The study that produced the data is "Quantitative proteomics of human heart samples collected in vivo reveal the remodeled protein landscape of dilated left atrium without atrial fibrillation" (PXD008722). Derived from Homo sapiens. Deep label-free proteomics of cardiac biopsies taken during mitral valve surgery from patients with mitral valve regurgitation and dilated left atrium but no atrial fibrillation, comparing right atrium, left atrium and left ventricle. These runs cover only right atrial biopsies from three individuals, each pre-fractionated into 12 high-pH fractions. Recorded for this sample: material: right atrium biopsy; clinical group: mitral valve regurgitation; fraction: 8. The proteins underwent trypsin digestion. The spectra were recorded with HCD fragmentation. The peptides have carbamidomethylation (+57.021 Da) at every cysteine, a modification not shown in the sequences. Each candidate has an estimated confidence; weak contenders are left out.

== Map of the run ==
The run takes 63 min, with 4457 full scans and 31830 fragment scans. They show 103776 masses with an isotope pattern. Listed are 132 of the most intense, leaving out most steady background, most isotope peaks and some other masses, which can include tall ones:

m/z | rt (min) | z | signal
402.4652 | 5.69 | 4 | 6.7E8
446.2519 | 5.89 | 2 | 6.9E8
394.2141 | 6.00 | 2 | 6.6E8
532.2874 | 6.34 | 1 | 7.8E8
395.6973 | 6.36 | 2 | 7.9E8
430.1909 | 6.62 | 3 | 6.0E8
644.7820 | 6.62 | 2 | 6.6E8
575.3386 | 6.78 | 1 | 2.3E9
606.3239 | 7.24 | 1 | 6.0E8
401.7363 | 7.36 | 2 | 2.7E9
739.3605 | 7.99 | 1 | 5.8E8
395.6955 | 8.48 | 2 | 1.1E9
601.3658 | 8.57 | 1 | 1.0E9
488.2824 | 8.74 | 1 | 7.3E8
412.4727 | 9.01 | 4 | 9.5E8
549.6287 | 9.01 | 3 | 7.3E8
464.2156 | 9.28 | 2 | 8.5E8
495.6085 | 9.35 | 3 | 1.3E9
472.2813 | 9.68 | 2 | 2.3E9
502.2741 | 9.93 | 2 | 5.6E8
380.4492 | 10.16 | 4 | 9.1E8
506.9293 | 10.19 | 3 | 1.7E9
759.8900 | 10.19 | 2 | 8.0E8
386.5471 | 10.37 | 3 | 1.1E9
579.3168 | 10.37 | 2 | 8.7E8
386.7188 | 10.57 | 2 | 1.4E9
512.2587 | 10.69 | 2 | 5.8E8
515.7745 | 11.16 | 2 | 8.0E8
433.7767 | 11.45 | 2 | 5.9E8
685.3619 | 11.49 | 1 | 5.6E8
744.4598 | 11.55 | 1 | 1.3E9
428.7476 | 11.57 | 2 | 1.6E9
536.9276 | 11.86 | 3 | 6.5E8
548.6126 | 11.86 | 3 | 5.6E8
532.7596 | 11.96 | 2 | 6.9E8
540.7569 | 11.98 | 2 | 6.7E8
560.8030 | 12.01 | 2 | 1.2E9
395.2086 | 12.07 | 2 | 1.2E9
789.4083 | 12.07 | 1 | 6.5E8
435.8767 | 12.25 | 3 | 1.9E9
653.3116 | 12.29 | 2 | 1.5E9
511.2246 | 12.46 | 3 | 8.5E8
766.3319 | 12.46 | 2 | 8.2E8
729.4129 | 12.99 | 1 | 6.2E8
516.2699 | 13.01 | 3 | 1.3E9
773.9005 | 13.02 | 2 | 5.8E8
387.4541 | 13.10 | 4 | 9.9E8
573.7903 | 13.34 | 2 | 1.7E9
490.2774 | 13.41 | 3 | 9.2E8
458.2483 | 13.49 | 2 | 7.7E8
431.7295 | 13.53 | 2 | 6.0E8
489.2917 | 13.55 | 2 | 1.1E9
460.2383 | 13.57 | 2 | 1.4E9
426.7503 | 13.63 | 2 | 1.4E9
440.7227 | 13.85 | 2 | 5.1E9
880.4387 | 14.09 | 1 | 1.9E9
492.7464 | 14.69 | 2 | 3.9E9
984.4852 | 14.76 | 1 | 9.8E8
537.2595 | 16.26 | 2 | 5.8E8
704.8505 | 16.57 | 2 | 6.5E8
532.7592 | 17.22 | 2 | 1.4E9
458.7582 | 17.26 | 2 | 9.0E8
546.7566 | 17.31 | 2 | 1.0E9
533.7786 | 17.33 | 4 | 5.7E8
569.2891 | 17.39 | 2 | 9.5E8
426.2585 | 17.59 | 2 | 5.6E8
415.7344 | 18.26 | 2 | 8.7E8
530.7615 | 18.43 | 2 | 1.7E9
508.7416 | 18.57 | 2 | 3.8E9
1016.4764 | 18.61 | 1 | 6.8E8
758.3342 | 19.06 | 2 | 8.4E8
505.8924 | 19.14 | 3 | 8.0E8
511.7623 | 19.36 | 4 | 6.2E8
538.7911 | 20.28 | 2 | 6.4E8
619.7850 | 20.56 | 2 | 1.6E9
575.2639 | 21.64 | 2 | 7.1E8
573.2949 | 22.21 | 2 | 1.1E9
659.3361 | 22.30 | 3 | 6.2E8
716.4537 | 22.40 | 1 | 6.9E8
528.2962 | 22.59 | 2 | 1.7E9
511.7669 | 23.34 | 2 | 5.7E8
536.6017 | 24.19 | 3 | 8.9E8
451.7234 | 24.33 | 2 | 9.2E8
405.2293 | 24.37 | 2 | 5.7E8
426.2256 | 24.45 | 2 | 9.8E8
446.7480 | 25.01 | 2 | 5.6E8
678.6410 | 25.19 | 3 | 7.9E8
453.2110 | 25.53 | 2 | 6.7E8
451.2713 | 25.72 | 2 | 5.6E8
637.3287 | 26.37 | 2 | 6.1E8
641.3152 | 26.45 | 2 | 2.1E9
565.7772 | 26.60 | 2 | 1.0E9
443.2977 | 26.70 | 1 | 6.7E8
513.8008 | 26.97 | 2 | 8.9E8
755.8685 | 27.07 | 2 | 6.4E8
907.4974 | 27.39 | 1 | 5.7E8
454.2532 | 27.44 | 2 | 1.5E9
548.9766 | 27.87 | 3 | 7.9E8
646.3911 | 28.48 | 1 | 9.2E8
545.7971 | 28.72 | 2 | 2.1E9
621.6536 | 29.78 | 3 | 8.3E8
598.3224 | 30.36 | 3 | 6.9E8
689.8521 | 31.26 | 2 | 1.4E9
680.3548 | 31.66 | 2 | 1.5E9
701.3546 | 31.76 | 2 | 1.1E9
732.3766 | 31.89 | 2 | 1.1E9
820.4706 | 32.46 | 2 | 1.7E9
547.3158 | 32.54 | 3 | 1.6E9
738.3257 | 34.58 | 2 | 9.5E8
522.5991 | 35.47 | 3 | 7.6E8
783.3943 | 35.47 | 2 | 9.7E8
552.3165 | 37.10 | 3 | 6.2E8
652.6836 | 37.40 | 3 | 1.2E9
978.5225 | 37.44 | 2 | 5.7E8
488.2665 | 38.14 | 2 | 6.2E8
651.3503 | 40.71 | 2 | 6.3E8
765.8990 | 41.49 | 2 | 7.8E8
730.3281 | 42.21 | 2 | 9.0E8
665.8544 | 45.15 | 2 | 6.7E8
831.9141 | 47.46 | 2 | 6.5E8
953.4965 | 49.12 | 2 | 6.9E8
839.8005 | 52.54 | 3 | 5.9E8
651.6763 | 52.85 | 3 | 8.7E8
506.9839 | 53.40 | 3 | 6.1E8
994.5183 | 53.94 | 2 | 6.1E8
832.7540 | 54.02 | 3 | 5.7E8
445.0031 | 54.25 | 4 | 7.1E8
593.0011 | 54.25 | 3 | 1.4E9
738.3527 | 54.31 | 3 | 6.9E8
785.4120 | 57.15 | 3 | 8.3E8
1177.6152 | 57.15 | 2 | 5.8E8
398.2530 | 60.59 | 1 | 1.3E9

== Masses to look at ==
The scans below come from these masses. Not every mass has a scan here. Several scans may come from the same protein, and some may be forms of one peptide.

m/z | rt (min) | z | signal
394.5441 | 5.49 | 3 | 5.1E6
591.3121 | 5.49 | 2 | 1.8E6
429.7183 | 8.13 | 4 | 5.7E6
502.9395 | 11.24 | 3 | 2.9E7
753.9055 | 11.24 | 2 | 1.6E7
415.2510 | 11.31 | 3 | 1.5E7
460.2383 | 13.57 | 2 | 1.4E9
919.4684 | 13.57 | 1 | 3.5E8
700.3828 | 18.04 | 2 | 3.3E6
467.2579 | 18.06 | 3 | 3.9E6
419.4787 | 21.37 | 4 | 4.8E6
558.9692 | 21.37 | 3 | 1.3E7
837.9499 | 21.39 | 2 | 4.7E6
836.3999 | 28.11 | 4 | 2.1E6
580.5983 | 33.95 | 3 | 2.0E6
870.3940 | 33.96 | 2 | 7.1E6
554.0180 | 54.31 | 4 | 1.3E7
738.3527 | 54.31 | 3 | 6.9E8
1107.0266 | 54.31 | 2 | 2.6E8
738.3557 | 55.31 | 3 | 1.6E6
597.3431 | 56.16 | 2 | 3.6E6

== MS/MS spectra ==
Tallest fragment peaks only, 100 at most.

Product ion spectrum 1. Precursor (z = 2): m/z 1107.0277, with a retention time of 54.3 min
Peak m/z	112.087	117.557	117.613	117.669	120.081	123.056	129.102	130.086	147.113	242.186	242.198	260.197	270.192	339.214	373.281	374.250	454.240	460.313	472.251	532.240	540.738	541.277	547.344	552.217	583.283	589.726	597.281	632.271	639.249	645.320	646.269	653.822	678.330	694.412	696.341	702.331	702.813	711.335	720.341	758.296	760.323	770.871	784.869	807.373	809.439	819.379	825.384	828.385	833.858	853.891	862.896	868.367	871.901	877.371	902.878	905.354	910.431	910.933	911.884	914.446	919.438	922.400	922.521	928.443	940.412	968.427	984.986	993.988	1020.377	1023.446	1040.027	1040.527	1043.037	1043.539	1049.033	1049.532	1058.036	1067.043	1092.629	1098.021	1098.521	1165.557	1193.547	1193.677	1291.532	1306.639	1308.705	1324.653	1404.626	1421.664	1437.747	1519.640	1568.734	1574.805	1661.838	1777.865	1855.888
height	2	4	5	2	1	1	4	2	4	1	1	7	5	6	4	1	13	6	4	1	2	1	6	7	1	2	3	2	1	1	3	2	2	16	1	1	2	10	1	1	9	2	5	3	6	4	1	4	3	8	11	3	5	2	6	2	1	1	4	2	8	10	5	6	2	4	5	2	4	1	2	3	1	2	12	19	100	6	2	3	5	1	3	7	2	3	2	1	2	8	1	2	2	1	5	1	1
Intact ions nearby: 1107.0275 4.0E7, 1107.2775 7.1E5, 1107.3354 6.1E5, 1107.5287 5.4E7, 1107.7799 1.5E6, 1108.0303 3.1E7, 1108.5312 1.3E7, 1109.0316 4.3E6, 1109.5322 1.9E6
What each peak is: 147.113: y1, 260.197: y2, 373.281: y3, 460.313: y4, 547.344: y5, 694.412: y6, 809.439: y7, 922.521: y8, 1092.629: y10, 1193.677: y11, 1308.705: y12, 1437.747: y13, 1574.805: y14, 1661.838: y15, 270.192: b2, 552.217: b4, 639.249: b5, 905.354: b7, 1020.377: b8, 589.726: b10(2+), 1291.532: b11, 646.269: b11(2+), 1404.626: b12, 702.813: b12(2+), 1519.640: b13, 760.323: b13(2+), 833.858: b14(2+), 877.371: b15(2+), 129.102: y1-H2O, 130.086: y1-NH3, 242.186: y2-H2O, 339.214: b3-H3PO4, 454.240: b4-H3PO4, 541.277: b5-H3PO4, 678.330: b6-H3PO4, 758.296: b6-H2O, 807.373: b7-H3PO4, 922.400: b8-H3PO4, 1023.446: b9-H3PO4, 540.738: b10-H3PO4(2+), 1193.547: b11-H3PO4, 597.281: b11-H3PO4(2+), 1306.639: b12-H3PO4, 653.822: b12-H3PO4(2+), 1421.664: b13-H3PO4, 711.335: b13-H3PO4(2+), 1568.734: b14-H3PO4, 784.869: b14-H3PO4(2+), 828.385: b15-H3PO4(2+), 868.367: b15-H2O(2+), 871.901: b16-H3PO4(2+), 911.884: b16-H2O(2+), 1855.888: b17-H3PO4, 928.443: b17-H3PO4(2+), 968.427: b17-H2O(2+), 984.986: b18-H3PO4(2+), 242.198: a2, 1058.036: parent-H3PO4(2+), 1098.021: parent-H2O(2+), 1098.521: parent-NH3(2+), 112.087: immonium R-NH3, 120.081: immonium F
Assignment: RIS[Phospho]DSHEDTGILDFSSLLK (98%)

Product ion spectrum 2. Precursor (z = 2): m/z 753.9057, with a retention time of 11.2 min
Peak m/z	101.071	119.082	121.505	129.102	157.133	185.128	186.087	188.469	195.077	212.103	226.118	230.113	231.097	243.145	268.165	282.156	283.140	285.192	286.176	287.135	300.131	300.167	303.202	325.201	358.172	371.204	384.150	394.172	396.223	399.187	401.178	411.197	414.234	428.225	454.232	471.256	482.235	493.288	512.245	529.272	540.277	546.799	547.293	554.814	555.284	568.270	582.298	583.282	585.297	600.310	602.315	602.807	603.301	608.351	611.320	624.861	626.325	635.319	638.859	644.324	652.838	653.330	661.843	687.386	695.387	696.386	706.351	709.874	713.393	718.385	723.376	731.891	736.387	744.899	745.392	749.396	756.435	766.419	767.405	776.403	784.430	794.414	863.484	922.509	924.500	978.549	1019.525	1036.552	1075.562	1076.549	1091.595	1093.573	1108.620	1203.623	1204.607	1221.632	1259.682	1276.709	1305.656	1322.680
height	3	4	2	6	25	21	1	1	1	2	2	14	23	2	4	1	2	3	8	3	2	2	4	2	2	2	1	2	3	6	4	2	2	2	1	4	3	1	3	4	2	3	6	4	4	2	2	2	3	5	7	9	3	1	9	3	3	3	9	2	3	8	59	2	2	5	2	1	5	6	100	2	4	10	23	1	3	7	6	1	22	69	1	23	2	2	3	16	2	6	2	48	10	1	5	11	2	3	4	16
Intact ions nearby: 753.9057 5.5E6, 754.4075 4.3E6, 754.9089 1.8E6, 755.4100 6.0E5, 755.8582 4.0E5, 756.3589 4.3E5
What each peak is: 231.097: y2, 399.187: y4, 555.284: y5, 626.325: y6, 723.376: y7, 794.414: y8, 922.509: y9, 1036.552: y10, 1093.573: y11, 547.293: y11(2+), 1221.632: y12, 611.320: y12(2+), 1322.680: y13, 661.843: y13(2+), 718.385: y14(2+), 185.128: b2, 286.176: b3, 414.234: b4, 471.256: b5, 585.297: b6, 713.393: b7, 784.430: b8, 1108.620: b11, 554.814: b11(2+), 1276.709: b13, 638.859: b13(2+), 687.386: b14(2+), 706.351: y7-NH3, 776.403: y8-H2O, 1019.525: y10-NH3, 1075.562: y11-H2O, 1076.549: y11-NH3, 1203.623: y12-H2O, 1204.607: y12-NH3, 602.315: y12-H2O(2+), 602.807: y12-NH3(2+), 1305.656: y13-NH3, 652.838: y13-H2O(2+), 653.330: y13-NH3(2+), 709.874: y14-NH3(2+), 268.165: b3-H2O, 396.223: b4-H2O, 454.232: b5-NH3, 568.270: b6-NH3, 695.387: b7-H2O, 766.419: b8-H2O, 767.405: b8-NH3, 1091.595: b11-NH3, 1259.682: b13-NH3, 157.133: a2, 756.435: a8, 744.899: parent-H2O(2+), 745.392: parent-NH3(2+), 186.087: internal QG, 212.103: internal TQ-H2O, 230.113: internal TQ, 243.145: internal NK, 287.135: internal TQG, 300.131: internal QGN, 300.167: internal GNK, 325.201: internal PAR, 371.204: internal GNKA, 401.178: internal TQGN, 428.225: internal QGNK, 493.288: internal PARPA, 101.071: immonium Q
Assignment: AITQGNKAPARPAPD (99%)

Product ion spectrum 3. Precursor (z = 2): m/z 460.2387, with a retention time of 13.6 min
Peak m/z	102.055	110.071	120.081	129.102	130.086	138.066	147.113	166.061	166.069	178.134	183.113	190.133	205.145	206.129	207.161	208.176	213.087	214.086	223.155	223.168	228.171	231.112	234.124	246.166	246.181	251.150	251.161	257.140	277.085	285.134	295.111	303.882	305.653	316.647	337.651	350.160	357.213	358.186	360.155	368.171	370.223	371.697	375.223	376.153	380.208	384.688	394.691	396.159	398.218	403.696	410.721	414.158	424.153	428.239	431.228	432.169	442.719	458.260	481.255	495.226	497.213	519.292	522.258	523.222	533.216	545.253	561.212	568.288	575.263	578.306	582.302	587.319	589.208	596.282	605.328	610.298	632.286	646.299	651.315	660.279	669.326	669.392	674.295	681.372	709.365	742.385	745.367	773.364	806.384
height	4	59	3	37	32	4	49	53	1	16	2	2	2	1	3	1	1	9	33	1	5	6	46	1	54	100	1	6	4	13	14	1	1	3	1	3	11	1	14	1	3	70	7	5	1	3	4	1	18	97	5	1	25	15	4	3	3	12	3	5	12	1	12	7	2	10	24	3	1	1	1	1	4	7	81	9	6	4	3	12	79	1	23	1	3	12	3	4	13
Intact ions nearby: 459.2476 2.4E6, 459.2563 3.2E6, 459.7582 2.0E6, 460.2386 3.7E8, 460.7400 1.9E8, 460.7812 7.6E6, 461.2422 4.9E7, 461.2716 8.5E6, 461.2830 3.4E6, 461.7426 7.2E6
What each peak is: 147.113: y1, 246.181: y2, 375.223: y3, 522.258: y4, 669.326: y5, 806.384: y6, 403.696: y6(2+), 251.150: b2, 398.218: b3, 545.253: b4, 674.295: b5, 337.651: b5(2+), 773.364: b6, 129.102: y1-H2O, 130.086: y1-NH3, 228.171: y2-H2O, 357.213: y3-H2O, 458.260: y4-CH4SO, 605.328: y5-CH4SO, 651.315: y5-H2O, 742.385: y6-CH4SO, 371.697: y6-CH4SO(2+), 394.691: y6-H2O(2+), 380.208: b3-H2O, 481.255: b4-CH4SO, 610.298: b5-CH4SO, 709.365: b6-CH4SO, 223.155: a2, 370.223: a3, 646.299: a5, 745.367: a6, 428.239: parent-CH4SO(2+), 257.140: internal HF-CO, 277.085: internal M[Oxidation]E, 285.134: internal HF, 295.111: internal FM[Oxidation], 376.153: internal M[Oxidation]EV, 424.153: internal FM[Oxidation]E, 432.169: internal HFM[Oxidation], 523.222: internal FM[Oxidation]EV, 561.212: internal HFM[Oxidation]E, 102.055: immonium E, 110.071: immonium H, 120.081: immonium F
Assignment: LHFM[Oxidation]EVK (99%)

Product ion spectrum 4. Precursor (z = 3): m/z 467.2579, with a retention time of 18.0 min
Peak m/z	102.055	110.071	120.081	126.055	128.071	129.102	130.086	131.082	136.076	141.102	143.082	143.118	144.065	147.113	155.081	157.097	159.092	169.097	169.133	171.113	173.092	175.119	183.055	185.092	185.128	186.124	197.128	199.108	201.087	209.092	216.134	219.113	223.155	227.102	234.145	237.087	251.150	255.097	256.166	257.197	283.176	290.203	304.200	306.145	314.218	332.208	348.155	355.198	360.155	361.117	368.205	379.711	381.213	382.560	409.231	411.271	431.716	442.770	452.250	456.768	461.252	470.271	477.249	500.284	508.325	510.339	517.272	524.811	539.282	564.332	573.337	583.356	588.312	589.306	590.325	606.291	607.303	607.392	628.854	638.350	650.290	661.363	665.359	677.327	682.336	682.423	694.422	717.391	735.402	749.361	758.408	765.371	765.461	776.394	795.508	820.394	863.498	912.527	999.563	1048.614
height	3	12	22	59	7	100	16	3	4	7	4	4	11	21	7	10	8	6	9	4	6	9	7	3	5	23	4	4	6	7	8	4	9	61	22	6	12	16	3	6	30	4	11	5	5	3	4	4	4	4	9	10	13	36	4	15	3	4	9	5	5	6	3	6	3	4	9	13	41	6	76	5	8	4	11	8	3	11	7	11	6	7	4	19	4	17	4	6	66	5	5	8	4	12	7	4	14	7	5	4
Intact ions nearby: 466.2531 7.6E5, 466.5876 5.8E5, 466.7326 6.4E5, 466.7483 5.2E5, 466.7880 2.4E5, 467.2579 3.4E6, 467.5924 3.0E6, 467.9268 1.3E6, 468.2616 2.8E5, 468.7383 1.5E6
What each peak is: 147.113: y1, 234.145: y2, 381.213: y3, 452.250: y4, 539.282: y5, 638.350: y6, 735.402: y7, 368.205: y7(2+), 863.498: y8, 1048.614: y10, 524.811: y10(2+), 573.337: y11(2+), 382.560: y11(3+), 126.055: b1, 255.097: b2, 665.359: b6, 129.102: y1-H2O, 130.086: y1-NH3, 216.134: y2-H2O, 717.391: y7-H2O, 564.332: y11-H2O(2+), 628.854: y12-H2O(2+), 237.087: b2-H2O, 227.102: a2, 461.252: parent-H2O(3+), 155.081: internal PG, 169.133: internal PV-CO, 186.124: internal GK, 197.128: internal PV, 219.113: internal AF, 257.197: internal KK, 283.176: internal PGK, 306.145: internal SAF, 314.218: internal GKK, 355.198: internal PVSA, 411.271: internal PGKK, 508.325: internal PGKKP, 607.392: internal PGKKPV, 102.055: immonium E, 120.081: immonium F
Assignment: [Formyl]-PEPGKKPVSAFSK (85%); else another sequence or form (15%)

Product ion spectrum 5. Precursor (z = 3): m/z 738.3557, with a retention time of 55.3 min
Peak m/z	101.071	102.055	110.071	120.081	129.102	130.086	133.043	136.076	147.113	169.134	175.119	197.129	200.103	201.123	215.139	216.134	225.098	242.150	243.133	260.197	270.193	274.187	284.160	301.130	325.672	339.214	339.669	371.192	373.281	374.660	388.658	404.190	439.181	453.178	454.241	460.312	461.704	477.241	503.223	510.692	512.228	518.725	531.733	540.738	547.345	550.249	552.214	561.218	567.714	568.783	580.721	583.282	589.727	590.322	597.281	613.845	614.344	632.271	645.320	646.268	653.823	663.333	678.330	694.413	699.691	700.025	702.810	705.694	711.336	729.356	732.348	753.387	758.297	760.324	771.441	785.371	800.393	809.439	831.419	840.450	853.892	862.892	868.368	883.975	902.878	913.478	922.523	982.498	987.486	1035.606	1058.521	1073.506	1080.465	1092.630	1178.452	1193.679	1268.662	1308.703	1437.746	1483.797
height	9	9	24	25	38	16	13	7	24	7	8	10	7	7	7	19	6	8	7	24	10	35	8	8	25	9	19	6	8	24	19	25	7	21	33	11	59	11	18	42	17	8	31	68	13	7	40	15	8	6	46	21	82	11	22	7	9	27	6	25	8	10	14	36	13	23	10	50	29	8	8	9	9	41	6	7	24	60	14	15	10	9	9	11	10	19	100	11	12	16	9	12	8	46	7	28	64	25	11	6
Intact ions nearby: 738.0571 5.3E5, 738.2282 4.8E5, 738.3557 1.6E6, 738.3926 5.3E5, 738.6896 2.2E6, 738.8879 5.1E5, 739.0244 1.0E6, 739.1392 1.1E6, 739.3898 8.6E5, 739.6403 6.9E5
The same neutral mass as scan 1, at another charge. Shared peaks include scan 1's y5, y6, y7, y8, y10, y11, y12 and y13.
What each peak is: 147.113: y1, 260.197: y2, 373.281: y3, 460.312: y4, 547.345: y5, 694.413: y6, 809.439: y7, 922.523: y8, 1035.606: y9, 1092.630: y10, 1193.679: y11, 1308.703: y12, 1437.746: y13, 831.419: y15(2+), 270.193: b2, 552.214: b4, 388.658: b6(2+), 453.178: b7(2+), 510.692: b8(2+), 561.218: b9(2+), 1178.452: b10, 589.727: b10(2+), 646.268: b11(2+), 702.810: b12(2+), 760.324: b13(2+), 129.102: y1-H2O, 130.086: y1-NH3, 339.214: b3-H3PO4, 454.241: b4-H3PO4, 678.330: b6-H3PO4, 758.297: b6-H2O, 339.669: b6-H3PO4(2+), 404.190: b7-H3PO4(2+), 461.704: b8-H3PO4(2+), 512.228: b9-H3PO4(2+), 1080.465: b10-H3PO4, 540.738: b10-H3PO4(2+), 580.721: b10-H2O(2+), 597.281: b11-H3PO4(2+), 653.823: b12-H3PO4(2+), 711.336: b13-H3PO4(2+), 868.368: b15-H2O(2+), 705.694: parent-H3PO4(3+), 732.348: parent-H2O(3+), 201.123: internal SL, 225.098: internal SH, 102.055: immonium E, 110.071: immonium H, 120.081: immonium F
Assignment: RIS[Phospho]DSHEDTGILDFSSLLK (95%)

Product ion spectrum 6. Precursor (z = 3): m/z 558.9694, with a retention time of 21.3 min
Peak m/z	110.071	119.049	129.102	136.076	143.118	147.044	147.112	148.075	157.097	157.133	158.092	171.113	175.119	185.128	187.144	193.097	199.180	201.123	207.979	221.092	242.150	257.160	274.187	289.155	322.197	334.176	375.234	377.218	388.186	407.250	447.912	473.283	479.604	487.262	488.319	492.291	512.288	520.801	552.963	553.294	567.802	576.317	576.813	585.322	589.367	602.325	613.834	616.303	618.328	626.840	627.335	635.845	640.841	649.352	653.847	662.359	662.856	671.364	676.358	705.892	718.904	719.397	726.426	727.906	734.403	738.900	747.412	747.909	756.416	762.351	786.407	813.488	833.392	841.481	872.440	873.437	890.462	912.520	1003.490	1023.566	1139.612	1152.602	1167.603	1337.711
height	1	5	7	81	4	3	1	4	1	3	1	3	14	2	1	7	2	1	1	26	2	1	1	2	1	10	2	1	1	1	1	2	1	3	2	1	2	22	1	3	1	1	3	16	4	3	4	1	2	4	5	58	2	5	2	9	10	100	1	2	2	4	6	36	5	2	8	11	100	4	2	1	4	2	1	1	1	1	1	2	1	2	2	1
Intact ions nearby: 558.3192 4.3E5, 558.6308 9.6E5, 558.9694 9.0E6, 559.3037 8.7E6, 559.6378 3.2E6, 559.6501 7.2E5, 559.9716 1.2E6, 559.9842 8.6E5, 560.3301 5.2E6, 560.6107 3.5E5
What each peak is: 175.119: y1, 274.187: y2, 375.234: y3, 488.319: y4, 589.367: y5, 726.426: y6, 492.291: y8(2+), 520.801: y9(2+), 585.322: y10(2+), 635.845: y11(2+), 671.364: y12(2+), 447.912: y12(3+), 727.906: y13(2+), 756.416: y14(2+), 221.092: b2, 334.176: b3, 158.092: y1-NH3, 257.160: y2-NH3, 1023.566: y9-NH3, 512.288: y9-NH3(2+), 1152.602: y10-NH3, 576.317: y10-H2O(2+), 576.813: y10-NH3(2+), 626.840: y11-H2O(2+), 627.335: y11-NH3(2+), 662.359: y12-H2O(2+), 662.856: y12-NH3(2+), 718.904: y13-H2O(2+), 719.397: y13-NH3(2+), 747.412: y14-H2O(2+), 747.909: y14-NH3(2+), 193.097: a2, 552.963: parent-H2O(3+), 553.294: parent-NH3(3+), 143.118: internal GL-CO, 157.133: internal LA-CO, 171.113: internal GL, 185.128: internal LA, 201.123: internal TV, 242.150: internal GLA, 110.071: immonium H, 136.076: immonium Y
Assignment: YGLATEGTRHTLTVR (99%)

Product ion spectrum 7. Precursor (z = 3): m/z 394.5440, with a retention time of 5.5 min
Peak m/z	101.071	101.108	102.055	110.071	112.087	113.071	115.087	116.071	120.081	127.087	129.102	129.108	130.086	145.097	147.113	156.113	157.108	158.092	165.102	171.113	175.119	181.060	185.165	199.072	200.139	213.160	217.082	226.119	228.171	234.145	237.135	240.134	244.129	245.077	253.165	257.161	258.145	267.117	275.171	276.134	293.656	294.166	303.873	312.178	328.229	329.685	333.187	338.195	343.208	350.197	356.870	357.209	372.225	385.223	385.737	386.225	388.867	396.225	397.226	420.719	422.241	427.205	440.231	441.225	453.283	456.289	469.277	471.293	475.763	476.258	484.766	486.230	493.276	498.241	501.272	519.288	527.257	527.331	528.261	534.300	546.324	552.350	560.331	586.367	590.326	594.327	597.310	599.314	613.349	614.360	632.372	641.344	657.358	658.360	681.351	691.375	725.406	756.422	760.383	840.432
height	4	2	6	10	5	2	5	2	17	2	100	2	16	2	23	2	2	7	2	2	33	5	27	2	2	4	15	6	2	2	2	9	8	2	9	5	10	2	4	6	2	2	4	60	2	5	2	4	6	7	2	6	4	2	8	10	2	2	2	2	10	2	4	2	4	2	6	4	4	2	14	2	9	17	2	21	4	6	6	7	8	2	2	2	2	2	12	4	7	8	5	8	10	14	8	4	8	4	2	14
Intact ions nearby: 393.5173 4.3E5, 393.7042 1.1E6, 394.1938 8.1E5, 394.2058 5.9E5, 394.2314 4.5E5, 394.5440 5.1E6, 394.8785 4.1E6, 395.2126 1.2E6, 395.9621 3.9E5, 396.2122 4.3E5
What each peak is: 147.113: y1, 275.171: y2, 422.241: y3, 493.276: y4, 594.327: y5, 681.351: y6, 469.277: y8(2+), 245.077: b2, 760.383: b7, 129.102: y1-H2O, 130.086: y1-NH3, 257.161: y2-H2O, 258.145: y2-NH3, 396.225: y7-H2O(2+), 217.082: a2, 388.867: parent-NH3(3+), 101.071: immonium Q, 101.108: immonium K, 102.055: immonium E, 120.081: immonium F
Assignment: DEKKSTAFQK (99%)

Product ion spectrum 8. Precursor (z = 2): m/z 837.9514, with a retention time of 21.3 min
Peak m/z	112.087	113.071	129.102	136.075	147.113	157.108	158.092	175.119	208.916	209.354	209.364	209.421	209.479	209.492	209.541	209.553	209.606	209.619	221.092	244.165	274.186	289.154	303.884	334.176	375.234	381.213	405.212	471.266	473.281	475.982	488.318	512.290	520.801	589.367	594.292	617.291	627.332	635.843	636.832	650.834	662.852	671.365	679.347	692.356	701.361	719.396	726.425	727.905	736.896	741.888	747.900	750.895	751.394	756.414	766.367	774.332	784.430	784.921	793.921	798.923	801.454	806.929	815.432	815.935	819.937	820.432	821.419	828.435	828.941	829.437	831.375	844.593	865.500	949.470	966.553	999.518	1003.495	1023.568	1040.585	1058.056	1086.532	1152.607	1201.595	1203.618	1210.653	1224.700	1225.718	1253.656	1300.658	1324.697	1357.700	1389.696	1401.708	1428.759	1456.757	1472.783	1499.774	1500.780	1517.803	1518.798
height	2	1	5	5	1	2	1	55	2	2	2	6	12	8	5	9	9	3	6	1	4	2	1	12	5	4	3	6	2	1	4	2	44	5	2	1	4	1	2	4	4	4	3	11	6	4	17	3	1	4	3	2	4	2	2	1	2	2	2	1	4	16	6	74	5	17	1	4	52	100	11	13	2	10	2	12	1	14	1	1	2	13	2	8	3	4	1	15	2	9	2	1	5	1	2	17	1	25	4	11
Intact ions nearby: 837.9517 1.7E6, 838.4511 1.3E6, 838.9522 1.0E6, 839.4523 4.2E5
The same neutral mass as scan 6, at another charge and at about the same time. Shared peaks include that scan's y4, y5, y6, y9(2+), y11(2+), y12(2+), y13(2+) and y14(2+).
What each peak is: 175.119: y1, 274.186: y2, 375.234: y3, 488.318: y4, 589.367: y5, 726.425: y6, 1040.585: y9, 520.801: y9(2+), 635.843: y11(2+), 671.365: y12(2+), 727.905: y13(2+), 756.414: y14(2+), 221.092: b2, 334.176: b3, 405.212: b4, 949.470: b9, 1086.532: b10, 594.292: b11(2+), 1300.658: b12, 650.834: b12(2+), 1401.708: b13, 701.361: b13(2+), 1500.780: b14, 750.895: b14(2+), 157.108: y1-H2O, 158.092: y1-NH3, 865.500: y7-NH3, 966.553: y8-NH3, 1023.568: y9-NH3, 512.290: y9-NH3(2+), 1152.607: y10-NH3, 1253.656: y11-NH3, 627.332: y11-NH3(2+), 1324.697: y12-NH3, 662.852: y12-NH3(2+), 719.396: y13-NH3(2+), 747.900: y14-NH3(2+), 617.291: b6-H2O, 692.356: b13-H2O(2+), 741.888: b14-H2O(2+), 1472.783: a14, 828.941: parent-H2O(2+), 829.437: parent-NH3(2+), 112.087: immonium R-NH3, 136.075: immonium Y, 751.394: b14(2+)+i
Assignment: YGLATEGTRHTLTVR (99%)

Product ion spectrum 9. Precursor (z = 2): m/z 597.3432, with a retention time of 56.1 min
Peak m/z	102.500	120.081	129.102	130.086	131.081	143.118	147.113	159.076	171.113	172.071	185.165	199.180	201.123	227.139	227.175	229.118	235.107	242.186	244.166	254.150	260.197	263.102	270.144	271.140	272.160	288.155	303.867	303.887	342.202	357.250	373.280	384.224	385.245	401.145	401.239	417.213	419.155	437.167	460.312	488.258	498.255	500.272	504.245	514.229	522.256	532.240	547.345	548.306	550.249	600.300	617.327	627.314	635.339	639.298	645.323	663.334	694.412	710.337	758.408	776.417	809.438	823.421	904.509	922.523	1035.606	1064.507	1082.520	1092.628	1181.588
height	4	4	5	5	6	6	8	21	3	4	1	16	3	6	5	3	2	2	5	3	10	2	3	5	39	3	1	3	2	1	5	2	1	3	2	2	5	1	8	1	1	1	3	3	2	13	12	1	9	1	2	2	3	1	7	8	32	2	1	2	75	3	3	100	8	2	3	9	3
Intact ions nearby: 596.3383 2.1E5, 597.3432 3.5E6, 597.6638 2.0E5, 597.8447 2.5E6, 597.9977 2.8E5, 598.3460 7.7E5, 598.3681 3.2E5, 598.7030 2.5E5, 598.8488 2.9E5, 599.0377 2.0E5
Compared with scan 1, this peptide measures about 1019.37 Da lighter. Shared peaks include that scan's y2, y3, y4, y5, y6, y7, y8 and y10. Shifted by that mass: that scan's b11 to 272.160 (b3 here), b13 to 500.272 (b5 here).
What each peak is: 147.113: y1, 260.197: y2, 373.280: y3, 460.312: y4, 547.345: y5, 694.412: y6, 809.438: y7, 922.523: y8, 1035.606: y9, 1092.628: y10, 159.076: b2, 272.160: b3, 385.245: b4, 500.272: b5, 129.102: y1-H2O, 130.086: y1-NH3, 242.186: y2-H2O, 904.509: y8-H2O, 254.150: b3-H2O, 131.081: a2, 244.166: a3, 357.250: a4, 143.118: internal GI-CO, 171.113: internal GI, 199.180: internal IL-CO, 201.123: internal SL, 227.175: internal IL, 229.118: internal LD, 235.107: internal FS, 263.102: internal DF, 270.144: internal SSL-H2O, 288.155: internal SSL, 342.202: internal ILD, 401.239: internal SSLL, 437.167: internal DFSS, 120.081: immonium F
Assignment: TGILDFSSLLK (99%)

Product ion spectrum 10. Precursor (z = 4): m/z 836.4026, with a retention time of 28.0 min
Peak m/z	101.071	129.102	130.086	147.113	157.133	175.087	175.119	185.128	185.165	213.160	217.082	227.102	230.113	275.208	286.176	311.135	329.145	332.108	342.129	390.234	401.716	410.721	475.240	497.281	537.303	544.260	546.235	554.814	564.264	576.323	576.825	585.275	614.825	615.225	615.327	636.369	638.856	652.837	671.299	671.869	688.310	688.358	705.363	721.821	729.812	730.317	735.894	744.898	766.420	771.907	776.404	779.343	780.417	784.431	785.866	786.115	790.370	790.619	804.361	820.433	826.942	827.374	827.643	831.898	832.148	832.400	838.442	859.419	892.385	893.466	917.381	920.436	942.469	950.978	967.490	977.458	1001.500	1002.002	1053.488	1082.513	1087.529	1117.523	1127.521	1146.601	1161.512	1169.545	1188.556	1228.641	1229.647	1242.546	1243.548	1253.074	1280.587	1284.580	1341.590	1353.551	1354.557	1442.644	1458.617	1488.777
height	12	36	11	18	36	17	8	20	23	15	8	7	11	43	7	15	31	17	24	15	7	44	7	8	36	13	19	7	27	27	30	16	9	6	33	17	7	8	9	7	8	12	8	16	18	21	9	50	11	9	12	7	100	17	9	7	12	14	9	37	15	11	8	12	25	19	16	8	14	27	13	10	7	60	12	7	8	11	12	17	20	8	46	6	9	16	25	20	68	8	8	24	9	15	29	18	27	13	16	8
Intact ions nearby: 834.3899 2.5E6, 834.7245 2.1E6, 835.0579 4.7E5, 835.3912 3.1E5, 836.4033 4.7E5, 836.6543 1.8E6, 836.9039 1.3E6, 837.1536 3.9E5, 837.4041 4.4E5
Relative to scan 2, this peptide measures about 1835.78 Da heavier. Recurring here: scan 2's b2, b3, b8, b11(2+) and b13(2+).
What each peak is: 147.113: y1, 275.208: y2, 390.234: y3, 537.303: y4, 636.369: y5, 838.442: y6, 967.490: y7, 1082.513: y8, 1169.545: y9, 585.275: y9(2+), 1284.580: y10, 1341.590: y11, 671.299: y11(2+), 1442.644: y12, 721.821: y12(2+), 779.343: y13(2+), 892.385: y15(2+), 1053.488: y29(3+), 790.370: y29(4+), 185.128: b2, 286.176: b3, 784.431: b8, 554.814: b11(2+), 638.856: b13(2+), 1488.777: b15, 744.898: b15(2+), 780.417: b16(2+), 893.466: b18(2+), 950.978: b19(2+), 1001.500: b20(2+), 1087.529: b22(2+), 1188.556: b24(2+), 1253.074: b25(2+), 129.102: y1-H2O, 130.086: y1-NH3, 820.433: y6-H2O, 410.721: y6-H2O(2+), 475.240: y7-H2O(2+), 766.420: b8-H2O, 735.894: b15-H2O(2+), 771.907: b16-NH3(2+), 942.469: b19-NH3(2+), 157.133: a2, 831.898: parent-H2O(4+), 832.148: parent-NH3(4+), 217.082: internal DT, 227.102: internal PE, 230.113: internal TQ, 332.108: internal SDE, 342.129: internal PED, 615.225: internal PEDTGD, 101.071: immonium Q, 790.619: y29(4+)+i, 832.400: parent-NH3(4+)+i, 1002.002: b20(2+)+i
Assignment: AITQGNKAPARPAPDAPEDTGDSDEW[Oxidation]VFDKK (90%)

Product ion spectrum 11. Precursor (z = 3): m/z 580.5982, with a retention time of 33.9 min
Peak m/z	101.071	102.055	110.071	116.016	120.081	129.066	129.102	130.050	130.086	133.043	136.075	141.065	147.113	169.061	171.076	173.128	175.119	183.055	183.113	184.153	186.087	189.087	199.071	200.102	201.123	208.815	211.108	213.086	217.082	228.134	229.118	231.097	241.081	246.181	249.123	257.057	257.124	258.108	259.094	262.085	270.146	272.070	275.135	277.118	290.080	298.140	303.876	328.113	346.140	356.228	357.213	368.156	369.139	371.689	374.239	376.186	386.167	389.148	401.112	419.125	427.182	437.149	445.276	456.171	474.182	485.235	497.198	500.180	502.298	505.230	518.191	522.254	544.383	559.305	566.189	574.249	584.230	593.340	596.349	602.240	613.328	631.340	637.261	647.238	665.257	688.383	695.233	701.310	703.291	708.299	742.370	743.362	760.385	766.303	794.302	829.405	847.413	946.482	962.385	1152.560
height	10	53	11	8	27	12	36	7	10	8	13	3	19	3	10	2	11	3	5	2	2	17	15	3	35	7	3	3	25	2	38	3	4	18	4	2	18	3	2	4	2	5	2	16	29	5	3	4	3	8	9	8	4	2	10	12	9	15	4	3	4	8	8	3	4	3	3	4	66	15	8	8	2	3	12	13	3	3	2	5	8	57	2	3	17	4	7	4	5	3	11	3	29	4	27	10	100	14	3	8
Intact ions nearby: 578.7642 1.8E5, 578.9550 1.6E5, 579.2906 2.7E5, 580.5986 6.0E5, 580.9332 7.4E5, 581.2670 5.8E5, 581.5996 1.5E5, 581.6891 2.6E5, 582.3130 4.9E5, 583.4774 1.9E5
What each peak is: 147.113: y1, 246.181: y2, 374.239: y3, 445.276: y4, 502.298: y5, 631.340: y6, 760.385: y7, 847.413: y8, 946.482: y9, 229.118: b2, 376.186: b3, 505.230: b4, 665.257: b5, 794.302: b6, 129.102: y1-H2O, 130.086: y1-NH3, 356.228: y3-H2O, 357.213: y3-NH3, 613.328: y6-H2O, 742.370: y7-H2O, 743.362: y7-NH3, 371.689: y7-H2O(2+), 829.405: y8-H2O, 211.108: b2-H2O, 962.385: b8-H2O, 201.123: a2, 637.261: a5, 766.303: a6, 129.066: internal GA, 189.087: internal SE-CO, 199.071: internal SE-H2O, 200.102: internal AQ, 217.082: internal SE, 228.134: internal QV, 231.097: internal EE-CO, 241.081: internal EE-H2O, 249.123: internal EF-CO, 257.124: internal GAQ, 258.108: internal EGA, 259.094: internal EE, 262.085: internal EC-CO, 272.070: internal EC-H2O, 277.118: internal EF, 290.080: internal EC, 386.167: internal EGAQ, 389.148: internal CEV, 401.112: internal ECE-H2O, 419.125: internal ECE, 437.149: internal FEC, 518.191: internal ECEV, 566.189: internal EFEC, 101.071: immonium Q, 102.055: immonium E, 120.081: immonium F, 133.043: immonium C(cam)
Assignment: VEFECEVSEEGAQVK (99%)

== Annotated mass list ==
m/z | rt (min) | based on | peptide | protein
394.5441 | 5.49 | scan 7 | DEKKSTAFQK | MYBPC3
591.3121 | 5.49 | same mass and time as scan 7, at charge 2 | DEKKSTAFQK | MYBPC3
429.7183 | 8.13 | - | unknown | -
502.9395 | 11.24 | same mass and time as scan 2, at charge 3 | AITQGNKAPARPAPD | MYBPC3
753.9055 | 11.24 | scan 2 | AITQGNKAPARPAPD | MYBPC3
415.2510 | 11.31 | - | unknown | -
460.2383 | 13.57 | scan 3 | LHFM[Oxidation]EVK | MYBPC3
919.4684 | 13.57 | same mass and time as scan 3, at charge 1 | LHFM[Oxidation]EVK | MYBPC3
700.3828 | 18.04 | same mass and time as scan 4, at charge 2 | [Formyl]-PEPGKKPVSAFSK | MYBPC3
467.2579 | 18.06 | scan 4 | [Formyl]-PEPGKKPVSAFSK | MYBPC3
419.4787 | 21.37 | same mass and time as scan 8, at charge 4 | YGLATEGTRHTLTVR | MYBPC3
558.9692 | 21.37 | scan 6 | YGLATEGTRHTLTVR | MYBPC3
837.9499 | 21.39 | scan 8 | YGLATEGTRHTLTVR | MYBPC3
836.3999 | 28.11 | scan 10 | AITQGNKAPARPAPDAPEDTGDSDEW[Oxidation]VFDKK | MYBPC3
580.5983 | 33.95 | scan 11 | VEFECEVSEEGAQVK | MYBPC3
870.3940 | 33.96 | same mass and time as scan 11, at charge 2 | VEFECEVSEEGAQVK | MYBPC3
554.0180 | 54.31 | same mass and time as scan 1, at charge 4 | RIS[Phospho]DSHEDTGILDFSSLLK | MYBPC3
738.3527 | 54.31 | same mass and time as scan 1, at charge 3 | RIS[Phospho]DSHEDTGILDFSSLLK | MYBPC3
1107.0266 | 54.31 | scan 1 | RIS[Phospho]DSHEDTGILDFSSLLK | MYBPC3
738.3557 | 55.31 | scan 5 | RIS[Phospho]DSHEDTGILDFSSLLK | MYBPC3
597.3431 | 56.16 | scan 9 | TGILDFSSLLK | MYBPC3

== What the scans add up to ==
- Scans 1, 2, 3, 4, 5, 6, 7, 8, 9, 10 and 11: 9 peptides of Myosin-binding protein C, cardiac-type (MYBPC3, Q14896). These scans cover residues 2-14, 55-69, 282-300, 358-367, 471-485, 629-635 and 686-716 of its 1274 residues.